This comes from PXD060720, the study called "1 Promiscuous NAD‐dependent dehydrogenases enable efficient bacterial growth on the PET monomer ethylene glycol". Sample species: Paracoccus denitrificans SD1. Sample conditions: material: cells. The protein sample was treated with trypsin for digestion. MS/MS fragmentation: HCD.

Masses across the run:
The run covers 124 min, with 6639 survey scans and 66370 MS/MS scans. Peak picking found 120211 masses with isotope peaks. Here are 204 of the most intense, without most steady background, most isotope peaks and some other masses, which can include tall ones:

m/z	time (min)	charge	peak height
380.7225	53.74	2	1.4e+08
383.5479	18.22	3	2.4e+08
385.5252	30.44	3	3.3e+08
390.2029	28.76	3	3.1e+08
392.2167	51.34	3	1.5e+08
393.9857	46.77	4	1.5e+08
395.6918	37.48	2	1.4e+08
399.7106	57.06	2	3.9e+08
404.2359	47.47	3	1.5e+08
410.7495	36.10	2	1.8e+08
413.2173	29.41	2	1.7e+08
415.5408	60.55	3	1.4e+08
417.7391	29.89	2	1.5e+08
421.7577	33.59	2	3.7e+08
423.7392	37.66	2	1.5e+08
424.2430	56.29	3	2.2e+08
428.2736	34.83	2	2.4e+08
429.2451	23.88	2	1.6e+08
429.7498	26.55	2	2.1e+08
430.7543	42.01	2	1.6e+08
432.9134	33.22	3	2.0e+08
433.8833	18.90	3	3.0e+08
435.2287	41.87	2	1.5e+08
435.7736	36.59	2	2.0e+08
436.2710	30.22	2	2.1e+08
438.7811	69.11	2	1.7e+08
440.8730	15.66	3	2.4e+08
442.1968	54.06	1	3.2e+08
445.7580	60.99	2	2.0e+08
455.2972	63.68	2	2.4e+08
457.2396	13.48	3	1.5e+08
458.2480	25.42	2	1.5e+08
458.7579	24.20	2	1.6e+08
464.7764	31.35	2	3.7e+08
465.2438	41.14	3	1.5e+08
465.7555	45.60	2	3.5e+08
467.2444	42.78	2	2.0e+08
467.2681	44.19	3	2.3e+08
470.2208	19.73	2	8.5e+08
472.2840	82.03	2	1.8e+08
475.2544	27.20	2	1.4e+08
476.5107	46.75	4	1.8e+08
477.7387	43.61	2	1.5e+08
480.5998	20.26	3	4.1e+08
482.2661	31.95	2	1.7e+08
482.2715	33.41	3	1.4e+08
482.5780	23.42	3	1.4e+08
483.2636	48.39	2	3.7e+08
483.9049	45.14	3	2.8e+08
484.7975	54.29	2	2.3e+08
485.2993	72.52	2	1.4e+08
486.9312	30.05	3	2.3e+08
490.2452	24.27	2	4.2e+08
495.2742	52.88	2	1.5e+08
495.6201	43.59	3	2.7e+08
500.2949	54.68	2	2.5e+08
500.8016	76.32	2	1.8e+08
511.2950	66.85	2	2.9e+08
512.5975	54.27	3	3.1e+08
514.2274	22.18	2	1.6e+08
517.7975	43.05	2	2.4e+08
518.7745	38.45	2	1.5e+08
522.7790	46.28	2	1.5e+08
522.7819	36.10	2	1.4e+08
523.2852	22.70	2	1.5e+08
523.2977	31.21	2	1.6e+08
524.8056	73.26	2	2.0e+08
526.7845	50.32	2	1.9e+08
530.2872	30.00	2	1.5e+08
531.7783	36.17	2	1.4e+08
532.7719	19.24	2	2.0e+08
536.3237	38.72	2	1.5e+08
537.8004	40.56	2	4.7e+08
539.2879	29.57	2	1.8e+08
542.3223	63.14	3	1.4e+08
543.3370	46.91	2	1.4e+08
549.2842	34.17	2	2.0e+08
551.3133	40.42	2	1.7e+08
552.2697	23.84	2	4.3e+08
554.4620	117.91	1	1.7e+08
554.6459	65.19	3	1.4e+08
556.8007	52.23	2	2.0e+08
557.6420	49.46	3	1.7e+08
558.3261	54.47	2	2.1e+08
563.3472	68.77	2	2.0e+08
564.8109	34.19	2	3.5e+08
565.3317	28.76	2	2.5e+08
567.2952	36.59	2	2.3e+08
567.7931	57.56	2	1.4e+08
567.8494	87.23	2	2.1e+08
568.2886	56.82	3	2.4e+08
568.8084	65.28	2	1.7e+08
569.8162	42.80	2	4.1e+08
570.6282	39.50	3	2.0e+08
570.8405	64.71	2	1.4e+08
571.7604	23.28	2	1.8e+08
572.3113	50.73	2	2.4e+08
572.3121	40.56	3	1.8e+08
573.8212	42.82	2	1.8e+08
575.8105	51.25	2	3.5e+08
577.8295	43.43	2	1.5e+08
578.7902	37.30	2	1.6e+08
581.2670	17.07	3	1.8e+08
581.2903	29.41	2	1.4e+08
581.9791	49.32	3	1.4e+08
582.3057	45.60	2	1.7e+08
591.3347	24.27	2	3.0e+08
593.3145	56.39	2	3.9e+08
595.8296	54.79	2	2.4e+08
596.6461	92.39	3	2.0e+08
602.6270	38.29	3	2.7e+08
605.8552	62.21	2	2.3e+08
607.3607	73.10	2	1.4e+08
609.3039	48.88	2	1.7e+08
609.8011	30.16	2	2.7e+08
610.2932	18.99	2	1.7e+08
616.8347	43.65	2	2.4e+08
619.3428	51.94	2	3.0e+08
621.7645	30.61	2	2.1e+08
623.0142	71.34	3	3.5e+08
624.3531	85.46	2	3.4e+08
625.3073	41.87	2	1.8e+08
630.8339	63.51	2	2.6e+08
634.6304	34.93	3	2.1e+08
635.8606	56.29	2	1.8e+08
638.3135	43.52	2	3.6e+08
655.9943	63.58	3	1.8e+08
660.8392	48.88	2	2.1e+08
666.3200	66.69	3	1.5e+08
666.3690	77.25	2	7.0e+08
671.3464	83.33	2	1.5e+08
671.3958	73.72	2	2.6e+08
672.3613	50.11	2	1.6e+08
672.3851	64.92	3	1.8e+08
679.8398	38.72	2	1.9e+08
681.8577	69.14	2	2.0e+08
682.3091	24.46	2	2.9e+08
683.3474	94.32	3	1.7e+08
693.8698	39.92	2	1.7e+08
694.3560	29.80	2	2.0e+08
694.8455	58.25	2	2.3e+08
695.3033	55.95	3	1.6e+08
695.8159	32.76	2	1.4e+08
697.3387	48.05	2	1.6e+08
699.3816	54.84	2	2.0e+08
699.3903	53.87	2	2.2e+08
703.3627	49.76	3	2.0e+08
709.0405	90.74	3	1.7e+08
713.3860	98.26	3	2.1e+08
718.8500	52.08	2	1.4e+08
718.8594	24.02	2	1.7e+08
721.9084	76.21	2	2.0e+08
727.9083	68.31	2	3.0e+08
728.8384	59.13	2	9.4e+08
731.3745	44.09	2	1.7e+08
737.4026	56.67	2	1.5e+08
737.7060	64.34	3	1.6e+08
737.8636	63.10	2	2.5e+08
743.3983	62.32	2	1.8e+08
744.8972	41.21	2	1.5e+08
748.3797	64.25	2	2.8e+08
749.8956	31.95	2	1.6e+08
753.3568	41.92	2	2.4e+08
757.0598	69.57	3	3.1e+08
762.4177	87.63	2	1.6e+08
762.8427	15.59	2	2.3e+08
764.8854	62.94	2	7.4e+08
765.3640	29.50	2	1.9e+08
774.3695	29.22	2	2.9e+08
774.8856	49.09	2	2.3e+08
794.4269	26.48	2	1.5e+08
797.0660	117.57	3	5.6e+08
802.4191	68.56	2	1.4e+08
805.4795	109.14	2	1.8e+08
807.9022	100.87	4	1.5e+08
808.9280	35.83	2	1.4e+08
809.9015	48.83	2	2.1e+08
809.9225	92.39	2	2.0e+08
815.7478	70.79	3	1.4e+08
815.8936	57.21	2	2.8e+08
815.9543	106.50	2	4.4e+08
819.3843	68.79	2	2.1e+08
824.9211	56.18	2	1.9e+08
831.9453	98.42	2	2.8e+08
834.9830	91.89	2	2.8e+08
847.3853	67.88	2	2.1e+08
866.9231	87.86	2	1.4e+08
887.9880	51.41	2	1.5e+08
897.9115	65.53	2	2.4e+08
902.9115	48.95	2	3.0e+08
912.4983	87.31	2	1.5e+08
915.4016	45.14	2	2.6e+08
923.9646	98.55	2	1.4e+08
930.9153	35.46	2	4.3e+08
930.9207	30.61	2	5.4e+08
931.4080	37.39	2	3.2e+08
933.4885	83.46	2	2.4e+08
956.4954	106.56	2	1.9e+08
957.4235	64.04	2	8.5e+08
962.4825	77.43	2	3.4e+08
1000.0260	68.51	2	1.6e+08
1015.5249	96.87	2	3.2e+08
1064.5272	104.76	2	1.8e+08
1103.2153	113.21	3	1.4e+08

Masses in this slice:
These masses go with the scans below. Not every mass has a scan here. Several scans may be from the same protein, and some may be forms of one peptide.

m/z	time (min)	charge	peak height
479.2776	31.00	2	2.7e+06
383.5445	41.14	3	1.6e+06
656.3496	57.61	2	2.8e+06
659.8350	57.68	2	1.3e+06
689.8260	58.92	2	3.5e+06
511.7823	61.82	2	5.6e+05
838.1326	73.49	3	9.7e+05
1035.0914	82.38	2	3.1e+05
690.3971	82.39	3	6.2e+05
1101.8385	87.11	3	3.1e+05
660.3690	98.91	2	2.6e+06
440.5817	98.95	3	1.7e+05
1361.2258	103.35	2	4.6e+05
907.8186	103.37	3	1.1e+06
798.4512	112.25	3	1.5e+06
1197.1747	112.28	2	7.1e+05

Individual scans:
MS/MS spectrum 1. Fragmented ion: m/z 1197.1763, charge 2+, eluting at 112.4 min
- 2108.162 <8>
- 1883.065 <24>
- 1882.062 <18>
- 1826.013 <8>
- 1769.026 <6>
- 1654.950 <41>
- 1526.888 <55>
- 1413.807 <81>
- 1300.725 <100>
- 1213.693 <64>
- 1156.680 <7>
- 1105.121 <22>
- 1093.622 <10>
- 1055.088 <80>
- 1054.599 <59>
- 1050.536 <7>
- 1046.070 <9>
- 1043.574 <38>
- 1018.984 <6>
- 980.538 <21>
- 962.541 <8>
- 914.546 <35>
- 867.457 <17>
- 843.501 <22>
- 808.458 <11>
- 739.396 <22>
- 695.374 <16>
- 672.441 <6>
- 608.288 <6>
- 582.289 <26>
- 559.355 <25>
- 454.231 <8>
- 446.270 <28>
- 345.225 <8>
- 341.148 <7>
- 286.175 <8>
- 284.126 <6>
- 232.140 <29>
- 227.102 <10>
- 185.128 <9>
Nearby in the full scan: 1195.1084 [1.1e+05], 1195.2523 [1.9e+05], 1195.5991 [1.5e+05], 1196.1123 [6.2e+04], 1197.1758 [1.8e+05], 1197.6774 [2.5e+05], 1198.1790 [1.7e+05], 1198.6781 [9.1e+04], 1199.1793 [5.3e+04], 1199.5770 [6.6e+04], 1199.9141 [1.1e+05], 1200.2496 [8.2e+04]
Rank 1: AITPEGGLQLLSGIEAGNILTLGR
Match confidence: almost certain, 99%
Source protein: GfdT (Pden_2353, A1B4J9)
Matched peaks: 185.128 is b2, 227.102 is internal-PE, 232.140 is y2, 284.126 is internal-PEG, 286.175 is b3, 341.148 is internal-PEGG, 345.225 is y3, 446.270 is y4, 454.231 is internal-PEGGL, 559.355 is y5, 582.289 is internal-PEGGLQ, 672.441 is y6, 739.396 is b8, 843.501 is y8, 867.457 is b9, 914.546 is y9, 962.541 is b10-H2O, 980.538 is b10, 1043.574 is y10, 1046.070 is y21-NH3²⁺, 1054.599 is y21²⁺, 1093.622 is b11, 1105.121 is y22²⁺, 1156.680 is y11, 1213.693 is y12, 1300.725 is y13, 1413.807 is y14, 1526.888 is y15, 1654.950 is y16, 1882.062 is y19, 1883.065 is y19 13C, 2108.162 is y21

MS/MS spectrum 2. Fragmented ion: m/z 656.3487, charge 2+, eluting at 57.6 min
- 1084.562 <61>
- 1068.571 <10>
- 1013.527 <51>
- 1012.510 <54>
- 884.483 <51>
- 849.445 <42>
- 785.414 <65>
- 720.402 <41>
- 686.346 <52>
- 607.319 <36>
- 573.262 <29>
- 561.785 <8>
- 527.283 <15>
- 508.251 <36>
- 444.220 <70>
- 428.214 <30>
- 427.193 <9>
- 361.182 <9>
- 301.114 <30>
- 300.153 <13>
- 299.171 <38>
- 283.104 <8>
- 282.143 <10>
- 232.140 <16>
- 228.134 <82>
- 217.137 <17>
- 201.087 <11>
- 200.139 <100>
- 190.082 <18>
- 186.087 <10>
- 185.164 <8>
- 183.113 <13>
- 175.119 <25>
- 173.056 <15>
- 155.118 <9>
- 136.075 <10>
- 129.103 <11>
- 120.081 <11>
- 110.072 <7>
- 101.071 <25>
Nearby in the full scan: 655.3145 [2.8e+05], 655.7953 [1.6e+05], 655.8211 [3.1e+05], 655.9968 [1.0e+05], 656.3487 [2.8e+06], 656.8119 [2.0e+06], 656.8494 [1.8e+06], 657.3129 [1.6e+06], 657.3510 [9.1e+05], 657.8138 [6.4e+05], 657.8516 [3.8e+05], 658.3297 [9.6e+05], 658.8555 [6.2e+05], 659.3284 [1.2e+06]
Rank 1: NLAEVVLEPGDR
Match confidence: almost certain, 99%
Source protein: TrkA-C domain protein (Pden_4508, A1BAM8)
Matched peaks: 175.119 is y1, 200.139 is a2, 201.087 is internal-AE, 228.134 is b2, 282.143 is b3-NH3, 299.171 is b3, 300.153 is internal-AEV, 427.193 is y4-NH3, 428.214 is b4, 444.220 is y4, 527.283 is b5, 573.262 is y5, 686.346 is y6, 785.414 is y7, 884.483 is y8, 1013.527 is y9, 1084.562 is y10
Probably co-isolated: DGQYELVFEGR, charge 2, m/z 656.81; its peaks: 173.056 is b2, 232.140 is y2, 301.114 is b3, 361.182 is y3, 508.251 is y4, 607.319 is y5, 720.402 is y6, 849.445 is y7, 1012.510 is y8

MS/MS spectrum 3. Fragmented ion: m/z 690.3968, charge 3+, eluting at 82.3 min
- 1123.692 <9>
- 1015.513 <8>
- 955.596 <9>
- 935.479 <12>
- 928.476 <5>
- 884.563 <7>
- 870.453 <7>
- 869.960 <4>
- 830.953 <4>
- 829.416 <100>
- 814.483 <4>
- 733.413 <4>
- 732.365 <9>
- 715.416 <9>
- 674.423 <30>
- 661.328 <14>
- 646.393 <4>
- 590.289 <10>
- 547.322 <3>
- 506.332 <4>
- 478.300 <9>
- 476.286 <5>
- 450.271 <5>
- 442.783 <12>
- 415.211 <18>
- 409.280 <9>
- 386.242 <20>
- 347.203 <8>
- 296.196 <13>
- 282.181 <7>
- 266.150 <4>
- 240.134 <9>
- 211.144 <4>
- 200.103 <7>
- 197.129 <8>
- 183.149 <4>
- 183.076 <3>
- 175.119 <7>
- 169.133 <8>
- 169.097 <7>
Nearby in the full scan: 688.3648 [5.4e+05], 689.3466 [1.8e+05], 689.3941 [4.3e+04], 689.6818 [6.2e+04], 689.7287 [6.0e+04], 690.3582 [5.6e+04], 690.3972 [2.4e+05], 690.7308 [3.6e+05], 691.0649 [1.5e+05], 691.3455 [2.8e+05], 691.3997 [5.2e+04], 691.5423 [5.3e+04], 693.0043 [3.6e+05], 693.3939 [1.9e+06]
Rank 1: PVVLPPAPIAVSVPAAGADTAR
Match confidence: almost certain, 99%
Source protein: GfdT (Pden_2353, A1B4J9)
Matched peaks: 169.097 is internal-PA, 169.133 is a2, 175.119 is y1, 183.149 is internal-LP-CO, 197.129 is b2, 200.103 is internal-AAG, 211.144 is internal-LP, 240.134 is internal-PAA, 266.150 is internal-PPA, 282.181 is internal-API, 296.196 is b3, 347.203 is y3, 409.280 is b4, 415.211 is y9²⁺, 450.271 is internal-PAPIA, 476.286 is internal-PPAPI, 506.332 is b5, 547.322 is internal-PPAPIA, 590.289 is y6, 661.328 is y7, 674.423 is b7, 732.365 is y8, 829.416 is y9, 830.953 is y18²⁺, 884.563 is b9, 928.476 is y10, 955.596 is b10, 1015.513 is y11, 1123.692 is b12-H2O

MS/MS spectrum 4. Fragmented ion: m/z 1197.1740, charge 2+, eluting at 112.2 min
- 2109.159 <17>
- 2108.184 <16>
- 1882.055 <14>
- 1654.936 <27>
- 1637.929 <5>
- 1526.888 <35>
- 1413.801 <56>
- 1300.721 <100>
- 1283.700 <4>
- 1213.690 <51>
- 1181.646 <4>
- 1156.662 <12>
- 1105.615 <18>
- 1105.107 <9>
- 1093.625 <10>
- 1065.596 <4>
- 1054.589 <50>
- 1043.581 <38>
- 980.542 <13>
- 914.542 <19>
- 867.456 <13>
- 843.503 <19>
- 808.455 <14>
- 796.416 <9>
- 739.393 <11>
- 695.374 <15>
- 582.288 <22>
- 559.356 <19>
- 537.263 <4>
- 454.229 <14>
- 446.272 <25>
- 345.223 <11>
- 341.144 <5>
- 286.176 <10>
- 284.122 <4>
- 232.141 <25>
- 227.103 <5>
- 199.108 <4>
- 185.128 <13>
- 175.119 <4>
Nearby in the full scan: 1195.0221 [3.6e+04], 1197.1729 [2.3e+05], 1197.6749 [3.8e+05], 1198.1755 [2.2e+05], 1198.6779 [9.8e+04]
Same precursor as scan 1 and at about the same time. The peaks in common include that scan's y13, y14, y15, y16, y19, y21, y21²⁺ and y22²⁺.
Rank 1: AITPEGGLQLLSGIEAGNILTLGR
Match confidence: almost certain, 99%
Source protein: GfdT (Pden_2353, A1B4J9)
Matched peaks: 175.119 is y1, 185.128 is b2, 199.108 is internal-TP, 227.103 is internal-PE, 232.141 is y2, 284.122 is internal-PEG, 286.176 is b3, 341.144 is internal-PEGG, 345.223 is y3, 446.272 is y4, 454.229 is internal-PEGGL, 559.356 is y5, 582.288 is internal-PEGGLQ, 739.393 is b8, 843.503 is y8, 867.456 is b9, 914.542 is y9, 980.542 is b10, 1043.581 is y10, 1054.589 is y21²⁺, 1093.625 is b11, 1105.107 is y22²⁺, 1105.615 is y22²⁺ 13C, 1156.662 is y11, 1213.690 is y12, 1283.700 is y13-NH3, 1300.721 is y13, 1413.801 is y14, 1526.888 is y15, 1637.929 is y16-NH3, 1654.936 is y16, 1882.055 is y19, 2108.184 is y21

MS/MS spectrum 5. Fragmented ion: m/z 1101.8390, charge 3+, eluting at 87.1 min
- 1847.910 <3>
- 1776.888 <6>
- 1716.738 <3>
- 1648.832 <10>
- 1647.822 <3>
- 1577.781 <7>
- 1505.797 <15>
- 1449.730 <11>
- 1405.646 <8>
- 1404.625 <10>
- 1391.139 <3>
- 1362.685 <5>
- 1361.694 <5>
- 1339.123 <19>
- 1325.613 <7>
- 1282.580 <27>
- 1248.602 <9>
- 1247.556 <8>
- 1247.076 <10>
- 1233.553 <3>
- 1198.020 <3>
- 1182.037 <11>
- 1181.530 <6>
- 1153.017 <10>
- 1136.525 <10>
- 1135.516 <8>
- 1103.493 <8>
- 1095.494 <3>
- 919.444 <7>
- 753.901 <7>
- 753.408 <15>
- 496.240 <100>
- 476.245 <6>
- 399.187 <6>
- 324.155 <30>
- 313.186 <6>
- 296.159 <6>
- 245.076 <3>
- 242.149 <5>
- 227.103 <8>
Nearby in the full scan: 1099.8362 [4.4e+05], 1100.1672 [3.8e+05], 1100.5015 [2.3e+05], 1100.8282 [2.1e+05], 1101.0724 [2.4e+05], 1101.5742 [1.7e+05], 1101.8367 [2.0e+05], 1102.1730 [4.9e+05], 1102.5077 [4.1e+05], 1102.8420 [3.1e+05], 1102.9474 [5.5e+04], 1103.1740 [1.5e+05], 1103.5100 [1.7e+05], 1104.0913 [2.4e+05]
Rank 1: VAGFNTYGEQHSGMHVNQTFVGMALMPPEPG
Match confidence: highly likely, 90%
Source protein: GfdT (Pden_2353, A1B4J9)
Matched peaks: 227.103 is internal-PE, 324.155 is internal-PPE, 399.187 is y4, 496.240 is y5, 1103.493 is b20²⁺, 1153.017 is b21²⁺, 1181.530 is b22²⁺, 1182.037 is b22²⁺ 13C, 1247.076 is b23²⁺, 1247.556 is y23²⁺, 1282.580 is b24²⁺, 1339.123 is b25²⁺, 1404.625 is b26²⁺

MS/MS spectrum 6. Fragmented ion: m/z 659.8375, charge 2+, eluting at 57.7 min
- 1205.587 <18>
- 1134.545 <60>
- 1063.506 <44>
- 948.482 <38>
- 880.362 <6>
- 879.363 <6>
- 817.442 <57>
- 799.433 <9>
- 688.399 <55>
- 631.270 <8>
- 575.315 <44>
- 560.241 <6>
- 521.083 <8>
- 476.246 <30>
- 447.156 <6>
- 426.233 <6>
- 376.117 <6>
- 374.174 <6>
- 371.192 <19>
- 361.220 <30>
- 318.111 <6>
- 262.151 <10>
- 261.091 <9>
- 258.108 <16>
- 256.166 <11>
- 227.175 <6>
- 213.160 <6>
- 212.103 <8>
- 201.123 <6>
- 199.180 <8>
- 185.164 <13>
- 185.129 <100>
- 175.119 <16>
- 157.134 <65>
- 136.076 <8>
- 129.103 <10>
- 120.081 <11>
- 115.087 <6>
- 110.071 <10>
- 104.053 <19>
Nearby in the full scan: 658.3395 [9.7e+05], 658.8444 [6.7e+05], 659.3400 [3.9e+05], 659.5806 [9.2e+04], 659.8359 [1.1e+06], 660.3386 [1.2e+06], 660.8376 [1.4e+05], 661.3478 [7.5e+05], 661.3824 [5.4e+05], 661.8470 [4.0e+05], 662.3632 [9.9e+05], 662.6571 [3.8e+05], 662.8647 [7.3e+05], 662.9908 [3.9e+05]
Rank 1: LAADMELVDVSR
Match confidence: almost certain, 99%
Source protein: TrkA-C domain protein (Pden_4508, A1BAM8)
Matched peaks: 104.053 is Imm-M, 157.134 is a2, 175.119 is y1, 185.129 is b2, 185.164 is internal-LV-CO, 213.160 is internal-LV, 256.166 is b3, 258.108 is internal-AAD, 261.091 is internal-ME, 262.151 is y2, 318.111 is internal-ADM, 361.220 is y3, 371.192 is b4, 374.174 is internal-MEL, 376.117 is internal-DME, 447.156 is internal-ADME, 476.246 is y4, 575.315 is y5, 631.270 is b6, 688.399 is y6, 799.433 is y7-H2O, 817.442 is y7, 948.482 is y8, 1063.506 is y9, 1134.545 is y10, 1205.587 is y11

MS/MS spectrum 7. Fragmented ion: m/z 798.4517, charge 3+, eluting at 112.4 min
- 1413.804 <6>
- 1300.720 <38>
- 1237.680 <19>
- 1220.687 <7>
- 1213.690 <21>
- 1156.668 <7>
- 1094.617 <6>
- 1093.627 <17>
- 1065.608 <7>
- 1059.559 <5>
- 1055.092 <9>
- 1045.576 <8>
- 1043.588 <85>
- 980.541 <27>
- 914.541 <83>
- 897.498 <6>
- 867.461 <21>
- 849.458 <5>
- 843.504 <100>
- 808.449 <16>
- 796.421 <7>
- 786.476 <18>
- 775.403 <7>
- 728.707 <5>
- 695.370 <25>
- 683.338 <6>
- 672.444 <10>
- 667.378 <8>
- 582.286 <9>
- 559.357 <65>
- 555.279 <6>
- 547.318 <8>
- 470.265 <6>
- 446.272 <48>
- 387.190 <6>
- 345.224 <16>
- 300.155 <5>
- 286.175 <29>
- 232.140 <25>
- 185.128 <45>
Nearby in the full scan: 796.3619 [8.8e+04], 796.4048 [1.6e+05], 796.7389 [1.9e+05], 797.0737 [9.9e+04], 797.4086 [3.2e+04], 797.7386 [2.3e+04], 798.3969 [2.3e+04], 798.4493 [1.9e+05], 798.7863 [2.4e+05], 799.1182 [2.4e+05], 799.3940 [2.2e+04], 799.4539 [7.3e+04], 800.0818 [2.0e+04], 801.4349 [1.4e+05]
The same neutral mass as scan 4, at another charge and at about the same time. Recurring here: scan 4's y5, y8, y9, y10, y11, y12, y13 and y14.
Rank 1: AITPEGGLQLLSGIEAGNILTLGR
Match confidence: almost certain, 99%
Source protein: GfdT (Pden_2353, A1B4J9)
Matched peaks: 185.128 is b2, 232.140 is y2, 286.175 is b3, 300.155 is internal-GIE, 345.224 is y3, 387.190 is internal-SGIE, 446.272 is y4, 559.357 is y5, 582.286 is internal-PEGGLQ, 672.444 is y6, 786.476 is y7, 843.504 is y8, 867.461 is b9, 914.541 is y9, 980.541 is b10, 1043.588 is y10, 1045.576 is y21-H2O²⁺, 1093.627 is b11, 1156.668 is y11, 1213.690 is y12, 1237.680 is b13, 1300.720 is y13, 1413.804 is y14

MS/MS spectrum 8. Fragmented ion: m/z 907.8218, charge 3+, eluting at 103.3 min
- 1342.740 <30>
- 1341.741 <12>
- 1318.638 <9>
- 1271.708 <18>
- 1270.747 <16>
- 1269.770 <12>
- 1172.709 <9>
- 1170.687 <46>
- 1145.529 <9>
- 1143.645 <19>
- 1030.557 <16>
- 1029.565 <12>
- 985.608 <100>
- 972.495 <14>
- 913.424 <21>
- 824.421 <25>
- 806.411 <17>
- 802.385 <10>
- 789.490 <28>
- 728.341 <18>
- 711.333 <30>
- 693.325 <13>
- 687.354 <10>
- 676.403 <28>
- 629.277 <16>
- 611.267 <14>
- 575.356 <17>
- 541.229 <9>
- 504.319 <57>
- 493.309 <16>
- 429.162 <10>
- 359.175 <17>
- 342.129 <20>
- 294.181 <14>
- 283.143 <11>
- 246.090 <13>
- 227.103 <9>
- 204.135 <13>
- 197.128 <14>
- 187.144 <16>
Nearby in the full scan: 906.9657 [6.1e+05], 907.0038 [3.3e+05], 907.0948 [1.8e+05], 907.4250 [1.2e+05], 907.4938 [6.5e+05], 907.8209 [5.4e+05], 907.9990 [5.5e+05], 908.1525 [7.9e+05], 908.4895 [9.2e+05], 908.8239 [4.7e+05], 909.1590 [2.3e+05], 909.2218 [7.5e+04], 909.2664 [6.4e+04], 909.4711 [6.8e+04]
Rank 1: YFTEVAIPEDSSLVGQPVLTAPIFK
Match confidence: highly likely, 90%
Source protein: TrkA-C domain protein (Pden_4508, A1BAM8)
Matched peaks: 197.128 is internal-PV, 204.135 is y3²⁺, 227.103 is internal-PE, 283.143 is a2, 294.181 is y2, 342.129 is internal-PED, 429.162 is internal-PEDS, 493.309 is y9²⁺, 504.319 is y4, 541.229 is b4, 575.356 is y5, 629.277 is internal-PEDSSL, 676.403 is y6, 693.325 is b6-H2O, 711.333 is b6, 789.490 is y7, 806.411 is b7-H2O, 824.421 is b7, 985.608 is y9, 1170.687 is y11, 1269.770 is y12

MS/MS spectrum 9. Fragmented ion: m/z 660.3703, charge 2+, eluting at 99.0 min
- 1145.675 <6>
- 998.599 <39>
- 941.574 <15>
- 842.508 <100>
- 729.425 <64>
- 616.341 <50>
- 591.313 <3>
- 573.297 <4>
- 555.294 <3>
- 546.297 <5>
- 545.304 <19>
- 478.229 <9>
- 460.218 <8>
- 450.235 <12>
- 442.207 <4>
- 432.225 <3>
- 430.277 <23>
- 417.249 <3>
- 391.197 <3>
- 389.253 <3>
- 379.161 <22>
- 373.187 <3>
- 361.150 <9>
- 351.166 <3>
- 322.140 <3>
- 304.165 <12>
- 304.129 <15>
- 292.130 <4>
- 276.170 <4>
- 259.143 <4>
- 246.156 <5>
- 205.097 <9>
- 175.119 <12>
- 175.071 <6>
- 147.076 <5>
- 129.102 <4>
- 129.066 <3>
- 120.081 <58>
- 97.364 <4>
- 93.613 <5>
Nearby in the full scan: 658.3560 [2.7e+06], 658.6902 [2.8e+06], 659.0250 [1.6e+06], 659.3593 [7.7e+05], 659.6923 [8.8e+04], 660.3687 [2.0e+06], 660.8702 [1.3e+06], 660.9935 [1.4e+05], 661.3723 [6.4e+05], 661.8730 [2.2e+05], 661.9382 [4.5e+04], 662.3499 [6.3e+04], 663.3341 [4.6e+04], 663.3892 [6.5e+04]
Rank 1: SSFGVLLADALAR
Match confidence: almost certain, 99%
Source protein: GfdT (Pden_2353, A1B4J9)
Matched peaks: 120.081 is Imm-F, 147.076 is a2, 175.071 is b2, 175.119 is y1, 205.097 is internal-FG, 246.156 is y2, 292.130 is internal-SFG, 304.129 is b3-H2O, 304.165 is internal-FGV, 322.140 is b3, 351.166 is a4, 361.150 is b4-H2O, 379.161 is b4, 391.197 is internal-SFGV, 417.249 is internal-FGVL, 430.277 is y4, 450.235 is a5, 460.218 is b5-H2O, 478.229 is b5, 545.304 is y5, 573.297 is b6-H2O, 591.313 is b6, 616.341 is y6, 729.425 is y7, 842.508 is y8, 941.574 is y9, 998.599 is y10, 1145.675 is y11

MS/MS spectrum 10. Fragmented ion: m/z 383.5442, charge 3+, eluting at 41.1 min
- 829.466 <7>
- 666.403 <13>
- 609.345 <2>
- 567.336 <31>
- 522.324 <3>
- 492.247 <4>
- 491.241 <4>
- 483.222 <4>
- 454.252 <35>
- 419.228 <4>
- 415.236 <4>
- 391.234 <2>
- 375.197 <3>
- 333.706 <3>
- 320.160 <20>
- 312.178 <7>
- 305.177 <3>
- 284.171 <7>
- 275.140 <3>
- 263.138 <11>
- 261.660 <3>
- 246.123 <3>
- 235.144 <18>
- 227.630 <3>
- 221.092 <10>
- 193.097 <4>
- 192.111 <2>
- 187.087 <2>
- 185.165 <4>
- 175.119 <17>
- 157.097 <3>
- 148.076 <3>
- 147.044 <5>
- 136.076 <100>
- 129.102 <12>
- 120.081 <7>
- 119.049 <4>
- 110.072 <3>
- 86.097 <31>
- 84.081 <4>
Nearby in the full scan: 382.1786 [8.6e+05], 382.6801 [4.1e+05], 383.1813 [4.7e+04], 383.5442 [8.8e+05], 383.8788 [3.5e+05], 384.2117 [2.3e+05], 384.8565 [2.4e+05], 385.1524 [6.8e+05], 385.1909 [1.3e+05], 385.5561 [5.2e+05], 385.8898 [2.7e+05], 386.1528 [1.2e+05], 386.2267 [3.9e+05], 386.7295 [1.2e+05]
Rank 1: YGVYVLAAHR
Match confidence: almost certain, 99%
Source protein: TrkA-C domain protein (Pden_4508, A1BAM8)
Matched peaks: 86.097 is Imm-L/I, 110.072 is Imm-H, 129.102 is internal-GV-CO, 136.076 is Imm-Y, 157.097 is internal-GV, 175.119 is y1, 192.111 is y3²⁺, 193.097 is a2, 221.092 is b2, 227.630 is y4²⁺, 235.144 is internal-VY-CO, 263.138 is internal-VY, 284.171 is y5²⁺, 312.178 is y2, 320.160 is b3, 333.706 is y6²⁺, 415.236 is y7²⁺, 419.228 is internal-GVYV, 454.252 is y4, 483.222 is b4, 567.336 is y5, 666.403 is y6, 829.466 is y7

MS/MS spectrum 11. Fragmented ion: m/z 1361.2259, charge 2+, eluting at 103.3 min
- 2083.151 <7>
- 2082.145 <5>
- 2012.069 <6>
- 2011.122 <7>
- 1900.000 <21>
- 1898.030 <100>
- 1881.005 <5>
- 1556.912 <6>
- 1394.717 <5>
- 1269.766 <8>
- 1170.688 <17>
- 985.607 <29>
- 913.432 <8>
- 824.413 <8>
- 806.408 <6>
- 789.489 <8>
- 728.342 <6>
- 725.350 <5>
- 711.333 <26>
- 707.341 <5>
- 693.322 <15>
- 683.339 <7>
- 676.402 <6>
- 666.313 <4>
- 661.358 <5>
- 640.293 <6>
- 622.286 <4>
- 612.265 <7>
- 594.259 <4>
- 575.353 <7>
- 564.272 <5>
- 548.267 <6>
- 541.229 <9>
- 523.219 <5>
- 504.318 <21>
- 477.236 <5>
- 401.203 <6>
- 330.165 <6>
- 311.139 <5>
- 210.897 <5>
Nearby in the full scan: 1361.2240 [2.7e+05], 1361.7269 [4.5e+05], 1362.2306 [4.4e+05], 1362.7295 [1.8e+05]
The same neutral mass as scan 8, at another charge and at about the same time. Shared peaks include that scan's b7, y4, y5, y6, y7, y9, y11 and y12.
Rank 1: YFTEVAIPEDSSLVGQPVLTAPIFK
Match confidence: almost certain, 99%
Source protein: TrkA-C domain protein (Pden_4508, A1BAM8)
Matched peaks: 311.139 is b2, 330.165 is internal-TEV, 401.203 is internal-TEVA, 477.236 is internal-FTEV, 504.318 is y4, 523.219 is b4-H2O, 541.229 is b4, 575.353 is y5, 622.286 is b5-H2O, 640.293 is b5, 676.402 is y6, 683.339 is a6, 693.322 is b6-H2O, 711.333 is b6, 789.489 is y7, 806.408 is b7-H2O, 824.413 is b7, 985.607 is y9, 1170.688 is y11, 1269.766 is y12, 1556.912 is y15, 1881.005 is y18-NH3, 1898.030 is y18, 2011.122 is y19, 2082.145 is y20, 2083.151 is y20 13C

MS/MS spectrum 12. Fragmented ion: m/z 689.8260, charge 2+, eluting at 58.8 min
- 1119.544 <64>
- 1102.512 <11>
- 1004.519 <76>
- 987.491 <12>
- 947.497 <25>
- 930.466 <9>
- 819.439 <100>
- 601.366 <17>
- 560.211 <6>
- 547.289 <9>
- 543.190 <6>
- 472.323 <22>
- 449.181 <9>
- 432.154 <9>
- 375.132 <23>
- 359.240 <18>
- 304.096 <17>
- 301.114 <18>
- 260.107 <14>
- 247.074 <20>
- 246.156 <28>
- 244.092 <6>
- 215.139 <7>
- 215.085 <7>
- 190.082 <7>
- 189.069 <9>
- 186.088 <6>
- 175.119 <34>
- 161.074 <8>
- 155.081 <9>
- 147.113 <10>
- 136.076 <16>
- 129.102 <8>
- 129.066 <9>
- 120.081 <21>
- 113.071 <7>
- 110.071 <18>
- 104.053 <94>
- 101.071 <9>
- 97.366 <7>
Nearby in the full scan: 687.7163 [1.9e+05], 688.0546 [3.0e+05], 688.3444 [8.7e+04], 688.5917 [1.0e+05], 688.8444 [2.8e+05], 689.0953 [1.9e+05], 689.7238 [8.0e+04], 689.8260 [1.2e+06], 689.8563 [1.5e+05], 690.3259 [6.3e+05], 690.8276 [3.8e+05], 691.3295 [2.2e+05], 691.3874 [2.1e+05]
Rank 1: AGMDGQMSELLAR
Match confidence: almost certain, 99%
Source protein: GfdT (Pden_2353, A1B4J9)
Matched peaks: 101.071 is a2, 104.053 is Imm-M, 129.066 is b2, 161.074 is internal-GM-CO, 175.119 is y1, 186.088 is internal-GQ, 189.069 is internal-GM, 246.156 is y2, 247.074 is internal-MD, 260.107 is b3, 301.114 is internal-DGQ, 304.096 is internal-GMD, 359.240 is y3, 375.132 is b4, 432.154 is b5, 472.323 is y4, 543.190 is b6-NH3, 560.211 is b6, 601.366 is y5, 819.439 is y7, 930.466 is y8-NH3, 947.497 is y8, 987.491 is y9-NH3, 1004.519 is y9, 1102.512 is y10-NH3, 1119.544 is y10

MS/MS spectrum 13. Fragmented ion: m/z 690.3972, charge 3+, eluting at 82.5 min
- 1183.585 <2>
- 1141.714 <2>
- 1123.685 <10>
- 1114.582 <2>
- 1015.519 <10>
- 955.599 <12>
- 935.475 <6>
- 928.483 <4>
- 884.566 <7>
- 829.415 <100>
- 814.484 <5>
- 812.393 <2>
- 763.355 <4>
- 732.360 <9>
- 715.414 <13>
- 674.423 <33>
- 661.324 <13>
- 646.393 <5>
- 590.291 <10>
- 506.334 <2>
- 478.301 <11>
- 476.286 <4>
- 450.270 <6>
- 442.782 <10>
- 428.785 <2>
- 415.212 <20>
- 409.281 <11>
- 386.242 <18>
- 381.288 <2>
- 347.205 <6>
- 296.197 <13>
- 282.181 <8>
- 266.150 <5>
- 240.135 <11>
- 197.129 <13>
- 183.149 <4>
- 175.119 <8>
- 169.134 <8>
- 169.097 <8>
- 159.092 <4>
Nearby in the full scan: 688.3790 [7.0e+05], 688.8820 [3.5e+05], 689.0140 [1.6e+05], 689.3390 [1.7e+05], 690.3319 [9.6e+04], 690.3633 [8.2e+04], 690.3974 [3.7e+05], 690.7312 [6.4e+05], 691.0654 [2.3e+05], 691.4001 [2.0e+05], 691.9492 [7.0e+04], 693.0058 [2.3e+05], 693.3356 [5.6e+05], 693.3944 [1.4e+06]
The same precursor as scan 3 and at about the same time. Shared peaks include scan 3's y3, y6, y7, y8, y9, y9²⁺, y10 and y11.
Rank 1: PVVLPPAPIAVSVPAAGADTAR
Match confidence: almost certain, 99%
Source protein: GfdT (Pden_2353, A1B4J9)
Matched peaks: 169.097 is internal-PA, 169.134 is a2, 175.119 is y1, 197.129 is b2, 240.135 is internal-PAA, 266.150 is internal-PPA, 282.181 is internal-API, 296.197 is b3, 347.205 is y3, 381.288 is a4, 409.281 is b4, 415.212 is y9²⁺, 450.270 is internal-PAPIA, 476.286 is internal-PPAPI, 506.334 is b5, 590.291 is y6, 661.324 is y7, 674.423 is b7, 732.360 is y8, 812.393 is y9-NH3, 829.415 is y9, 884.566 is b9, 928.483 is y10, 955.599 is b10, 1015.519 is y11, 1114.582 is y12, 1123.685 is b12-H2O

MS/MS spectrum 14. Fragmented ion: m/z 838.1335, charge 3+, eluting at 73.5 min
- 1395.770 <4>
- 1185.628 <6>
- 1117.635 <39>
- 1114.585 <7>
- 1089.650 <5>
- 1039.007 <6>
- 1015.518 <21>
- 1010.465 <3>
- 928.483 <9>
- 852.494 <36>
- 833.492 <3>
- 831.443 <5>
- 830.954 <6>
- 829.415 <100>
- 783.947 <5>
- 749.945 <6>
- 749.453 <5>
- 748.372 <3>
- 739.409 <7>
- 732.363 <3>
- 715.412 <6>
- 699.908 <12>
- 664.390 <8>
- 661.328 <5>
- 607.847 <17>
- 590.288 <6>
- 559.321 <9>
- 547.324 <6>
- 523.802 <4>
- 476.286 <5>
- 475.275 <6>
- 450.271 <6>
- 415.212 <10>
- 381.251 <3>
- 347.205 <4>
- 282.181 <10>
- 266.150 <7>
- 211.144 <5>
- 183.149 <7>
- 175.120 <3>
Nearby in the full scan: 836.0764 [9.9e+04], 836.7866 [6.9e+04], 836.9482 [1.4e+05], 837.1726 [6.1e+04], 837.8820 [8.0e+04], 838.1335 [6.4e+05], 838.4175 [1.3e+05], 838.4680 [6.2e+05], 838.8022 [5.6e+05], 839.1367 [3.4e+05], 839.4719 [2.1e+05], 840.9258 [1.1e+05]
Against scan 13, this peptide measures about 443.21 Da heavier. The peaks in common include scan 13's y6, y7, y8, y9, y9²⁺, y10, y11 and y12. Moved by the same mass: scan 13's b3 to 739.409 (b7 here), b4 to 852.494 (b8 here), b7 to 1117.635 (b11 here).
Rank 1: SEARPVVLPPAPIAVSVPAAGADTAR
Match confidence: almost certain, 99%
Source protein: GfdT (Pden_2353, A1B4J9)
Matched peaks: 175.120 is y1, 183.149 is internal-LP-CO, 211.144 is internal-LP, 266.150 is internal-PPA, 282.181 is internal-API, 347.205 is y3, 381.251 is internal-PIAV, 415.212 is y9²⁺, 450.271 is internal-PAPIA, 475.275 is b9²⁺, 476.286 is internal-PPAPI, 523.802 is b10²⁺, 547.324 is internal-PPAPIA, 559.321 is b11²⁺, 590.288 is y6, 607.847 is b12²⁺, 661.328 is y7, 664.390 is b13²⁺, 699.908 is b14²⁺, 732.363 is y8, 739.409 is b7, 783.947 is b16-H2O²⁺, 829.415 is y9, 830.954 is y18²⁺, 833.492 is b17-H2O²⁺, 852.494 is b8, 928.483 is y10, 1015.518 is y11, 1114.585 is y12, 1117.635 is b11, 1185.628 is y13, 1395.770 is y15

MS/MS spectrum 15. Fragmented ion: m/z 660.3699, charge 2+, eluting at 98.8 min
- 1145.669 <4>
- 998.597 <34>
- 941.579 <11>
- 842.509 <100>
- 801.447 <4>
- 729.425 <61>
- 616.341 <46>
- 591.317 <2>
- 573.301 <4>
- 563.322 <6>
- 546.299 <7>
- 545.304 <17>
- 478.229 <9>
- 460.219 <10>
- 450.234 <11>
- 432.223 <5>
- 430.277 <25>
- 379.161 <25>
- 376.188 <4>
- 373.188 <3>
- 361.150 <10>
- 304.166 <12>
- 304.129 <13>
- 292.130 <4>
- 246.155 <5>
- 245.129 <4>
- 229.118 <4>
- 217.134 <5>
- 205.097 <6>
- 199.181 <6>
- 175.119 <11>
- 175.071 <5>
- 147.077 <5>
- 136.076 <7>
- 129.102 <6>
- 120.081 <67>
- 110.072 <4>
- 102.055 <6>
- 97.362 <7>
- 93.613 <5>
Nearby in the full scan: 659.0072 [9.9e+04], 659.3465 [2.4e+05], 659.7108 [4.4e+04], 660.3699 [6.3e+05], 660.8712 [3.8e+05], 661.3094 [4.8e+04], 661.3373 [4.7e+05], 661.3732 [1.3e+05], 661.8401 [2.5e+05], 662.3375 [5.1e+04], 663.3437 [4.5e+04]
The same precursor as scan 9 and at about the same time. The peaks in common include scan 9's y4, y5, y6, y7, y8, y9, y10 and y11.
Rank 1: SSFGVLLADALAR
Match confidence: almost certain, 99%
Source protein: GfdT (Pden_2353, A1B4J9)
Matched peaks: 120.081 is Imm-F, 147.077 is a2, 175.071 is b2, 175.119 is y1, 205.097 is internal-FG, 246.155 is y2, 292.130 is internal-SFG, 304.129 is b3-H2O, 304.166 is internal-FGV, 361.150 is b4-H2O, 379.161 is b4, 430.277 is y4, 450.234 is a5, 460.219 is b5-H2O, 478.229 is b5, 545.304 is y5, 563.322 is a6, 573.301 is b6-H2O, 591.317 is b6, 616.341 is y6, 729.425 is y7, 842.509 is y8, 941.579 is y9, 998.597 is y10, 1145.669 is y11

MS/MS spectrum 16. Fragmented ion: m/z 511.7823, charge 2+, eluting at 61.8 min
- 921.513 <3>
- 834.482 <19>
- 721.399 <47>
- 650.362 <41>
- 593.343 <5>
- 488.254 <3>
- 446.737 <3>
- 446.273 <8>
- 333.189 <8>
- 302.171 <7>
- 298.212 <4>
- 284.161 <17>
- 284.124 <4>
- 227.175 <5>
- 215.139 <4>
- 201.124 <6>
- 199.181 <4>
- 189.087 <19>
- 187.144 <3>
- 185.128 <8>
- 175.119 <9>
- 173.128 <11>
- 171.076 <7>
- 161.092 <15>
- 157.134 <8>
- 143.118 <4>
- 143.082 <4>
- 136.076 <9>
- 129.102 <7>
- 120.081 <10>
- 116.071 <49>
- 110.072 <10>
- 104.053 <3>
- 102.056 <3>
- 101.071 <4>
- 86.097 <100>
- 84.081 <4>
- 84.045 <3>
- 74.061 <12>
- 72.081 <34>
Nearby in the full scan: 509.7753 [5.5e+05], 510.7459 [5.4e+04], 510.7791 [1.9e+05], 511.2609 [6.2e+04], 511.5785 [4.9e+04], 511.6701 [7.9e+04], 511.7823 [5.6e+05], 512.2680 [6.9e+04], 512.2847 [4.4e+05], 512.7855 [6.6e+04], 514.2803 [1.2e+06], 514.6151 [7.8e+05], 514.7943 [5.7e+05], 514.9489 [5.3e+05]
Rank 1: TSLAGFLGTR
Match confidence: almost certain, 99%
Source protein: TrkA-C domain protein (Pden_4508, A1BAM8)
Matched peaks: 74.061 is a1, 86.097 is Imm-L/I, 120.081 is Imm-F, 157.134 is internal-LA-CO, 161.092 is a2, 171.076 is b2-H2O, 173.128 is internal-SL-CO, 175.119 is y1, 185.128 is internal-LA, 189.087 is b2, 201.124 is internal-SL, 284.161 is b3-H2O, 302.171 is b3, 333.189 is y3, 446.273 is y4, 593.343 is y5, 650.362 is y6, 721.399 is y7, 834.482 is y8, 921.513 is y9

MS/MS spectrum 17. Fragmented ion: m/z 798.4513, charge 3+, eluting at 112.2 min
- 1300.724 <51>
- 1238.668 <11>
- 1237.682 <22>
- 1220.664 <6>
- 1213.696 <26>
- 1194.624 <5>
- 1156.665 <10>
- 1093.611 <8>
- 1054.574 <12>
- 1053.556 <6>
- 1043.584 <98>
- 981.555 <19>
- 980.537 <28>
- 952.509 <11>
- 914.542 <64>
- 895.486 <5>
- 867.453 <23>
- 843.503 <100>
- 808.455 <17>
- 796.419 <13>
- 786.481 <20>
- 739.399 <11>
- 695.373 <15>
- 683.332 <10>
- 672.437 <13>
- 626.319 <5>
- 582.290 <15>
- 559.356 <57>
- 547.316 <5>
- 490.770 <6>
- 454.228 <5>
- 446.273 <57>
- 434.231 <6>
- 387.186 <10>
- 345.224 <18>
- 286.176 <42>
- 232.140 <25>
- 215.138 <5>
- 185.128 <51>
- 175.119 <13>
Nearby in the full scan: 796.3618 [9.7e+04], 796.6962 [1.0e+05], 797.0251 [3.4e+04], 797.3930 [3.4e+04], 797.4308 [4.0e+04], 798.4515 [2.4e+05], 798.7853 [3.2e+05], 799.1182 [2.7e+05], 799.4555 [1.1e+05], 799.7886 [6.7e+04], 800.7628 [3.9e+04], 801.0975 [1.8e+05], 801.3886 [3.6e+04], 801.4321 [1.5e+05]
Same precursor as scan 7 and at about the same time. Shared peaks include scan 7's y6, y7, y8, y9, y10, y11, y12 and y13.
Rank 1: AITPEGGLQLLSGIEAGNILTLGR
Match confidence: almost certain, 99%
Source protein: GfdT (Pden_2353, A1B4J9)
Matched peaks: 175.119 is y1, 185.128 is b2, 215.138 is internal-IT, 232.140 is y2, 286.176 is b3, 345.224 is y3, 387.186 is internal-SGIE, 446.273 is y4, 454.228 is internal-PEGGL, 559.356 is y5, 582.290 is internal-PEGGLQ, 626.319 is b7, 672.437 is y6, 739.399 is b8, 786.481 is y7, 843.503 is y8, 867.453 is b9, 914.542 is y9, 980.537 is b10, 1043.584 is y10, 1093.611 is b11, 1156.665 is y11, 1213.696 is y12, 1220.664 is b13-NH3, 1237.682 is b13, 1300.724 is y13

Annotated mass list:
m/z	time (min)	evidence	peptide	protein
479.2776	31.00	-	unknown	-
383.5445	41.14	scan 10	YGVYVLAAHR	TrkA-C domain protein (A1BAM8)
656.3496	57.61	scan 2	NLAEVVLEPGDR	TrkA-C domain protein (A1BAM8)
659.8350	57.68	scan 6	LAADMELVDVSR	TrkA-C domain protein (A1BAM8)
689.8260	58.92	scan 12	AGMDGQMSELLAR	GfdT (A1B4J9)
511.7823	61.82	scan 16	TSLAGFLGTR	TrkA-C domain protein (A1BAM8)
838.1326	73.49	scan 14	SEARPVVLPPAPIAVSVPAAGADTAR	GfdT (A1B4J9)
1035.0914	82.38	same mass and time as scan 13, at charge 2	PVVLPPAPIAVSVPAAGADTAR	GfdT (A1B4J9)
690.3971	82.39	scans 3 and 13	PVVLPPAPIAVSVPAAGADTAR	GfdT (A1B4J9)
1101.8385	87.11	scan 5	VAGFNTYGEQHSGMHVNQTFVGMALMPPEPG	GfdT (A1B4J9)
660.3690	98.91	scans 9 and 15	SSFGVLLADALAR	GfdT (A1B4J9)
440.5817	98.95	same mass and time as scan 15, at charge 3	SSFGVLLADALAR	GfdT (A1B4J9)
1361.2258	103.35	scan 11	YFTEVAIPEDSSLVGQPVLTAPIFK	TrkA-C domain protein (A1BAM8)
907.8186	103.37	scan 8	YFTEVAIPEDSSLVGQPVLTAPIFK	TrkA-C domain protein (A1BAM8)
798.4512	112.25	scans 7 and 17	AITPEGGLQLLSGIEAGNILTLGR	GfdT (A1B4J9)
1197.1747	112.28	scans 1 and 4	AITPEGGLQLLSGIEAGNILTLGR	GfdT (A1B4J9)

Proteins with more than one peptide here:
- Scans 1, 3, 4, 5, 7, 9, 12, 13, 14, 15 and 17: 6 peptides of GfdT (Pden_2353, A1B4J9). These scans cover residues 14-39, 145-157, 288-311, 348-360 and 363-393 of its 393 residues.
- Scans 2, 6, 8, 10, 11 and 16: 5 peptides of TrkA-C domain protein (Pden_4508, A1BAM8). These scans cover residues 212-221, 226-250, 269-280, 337-346 and 378-389 of its 592 residues.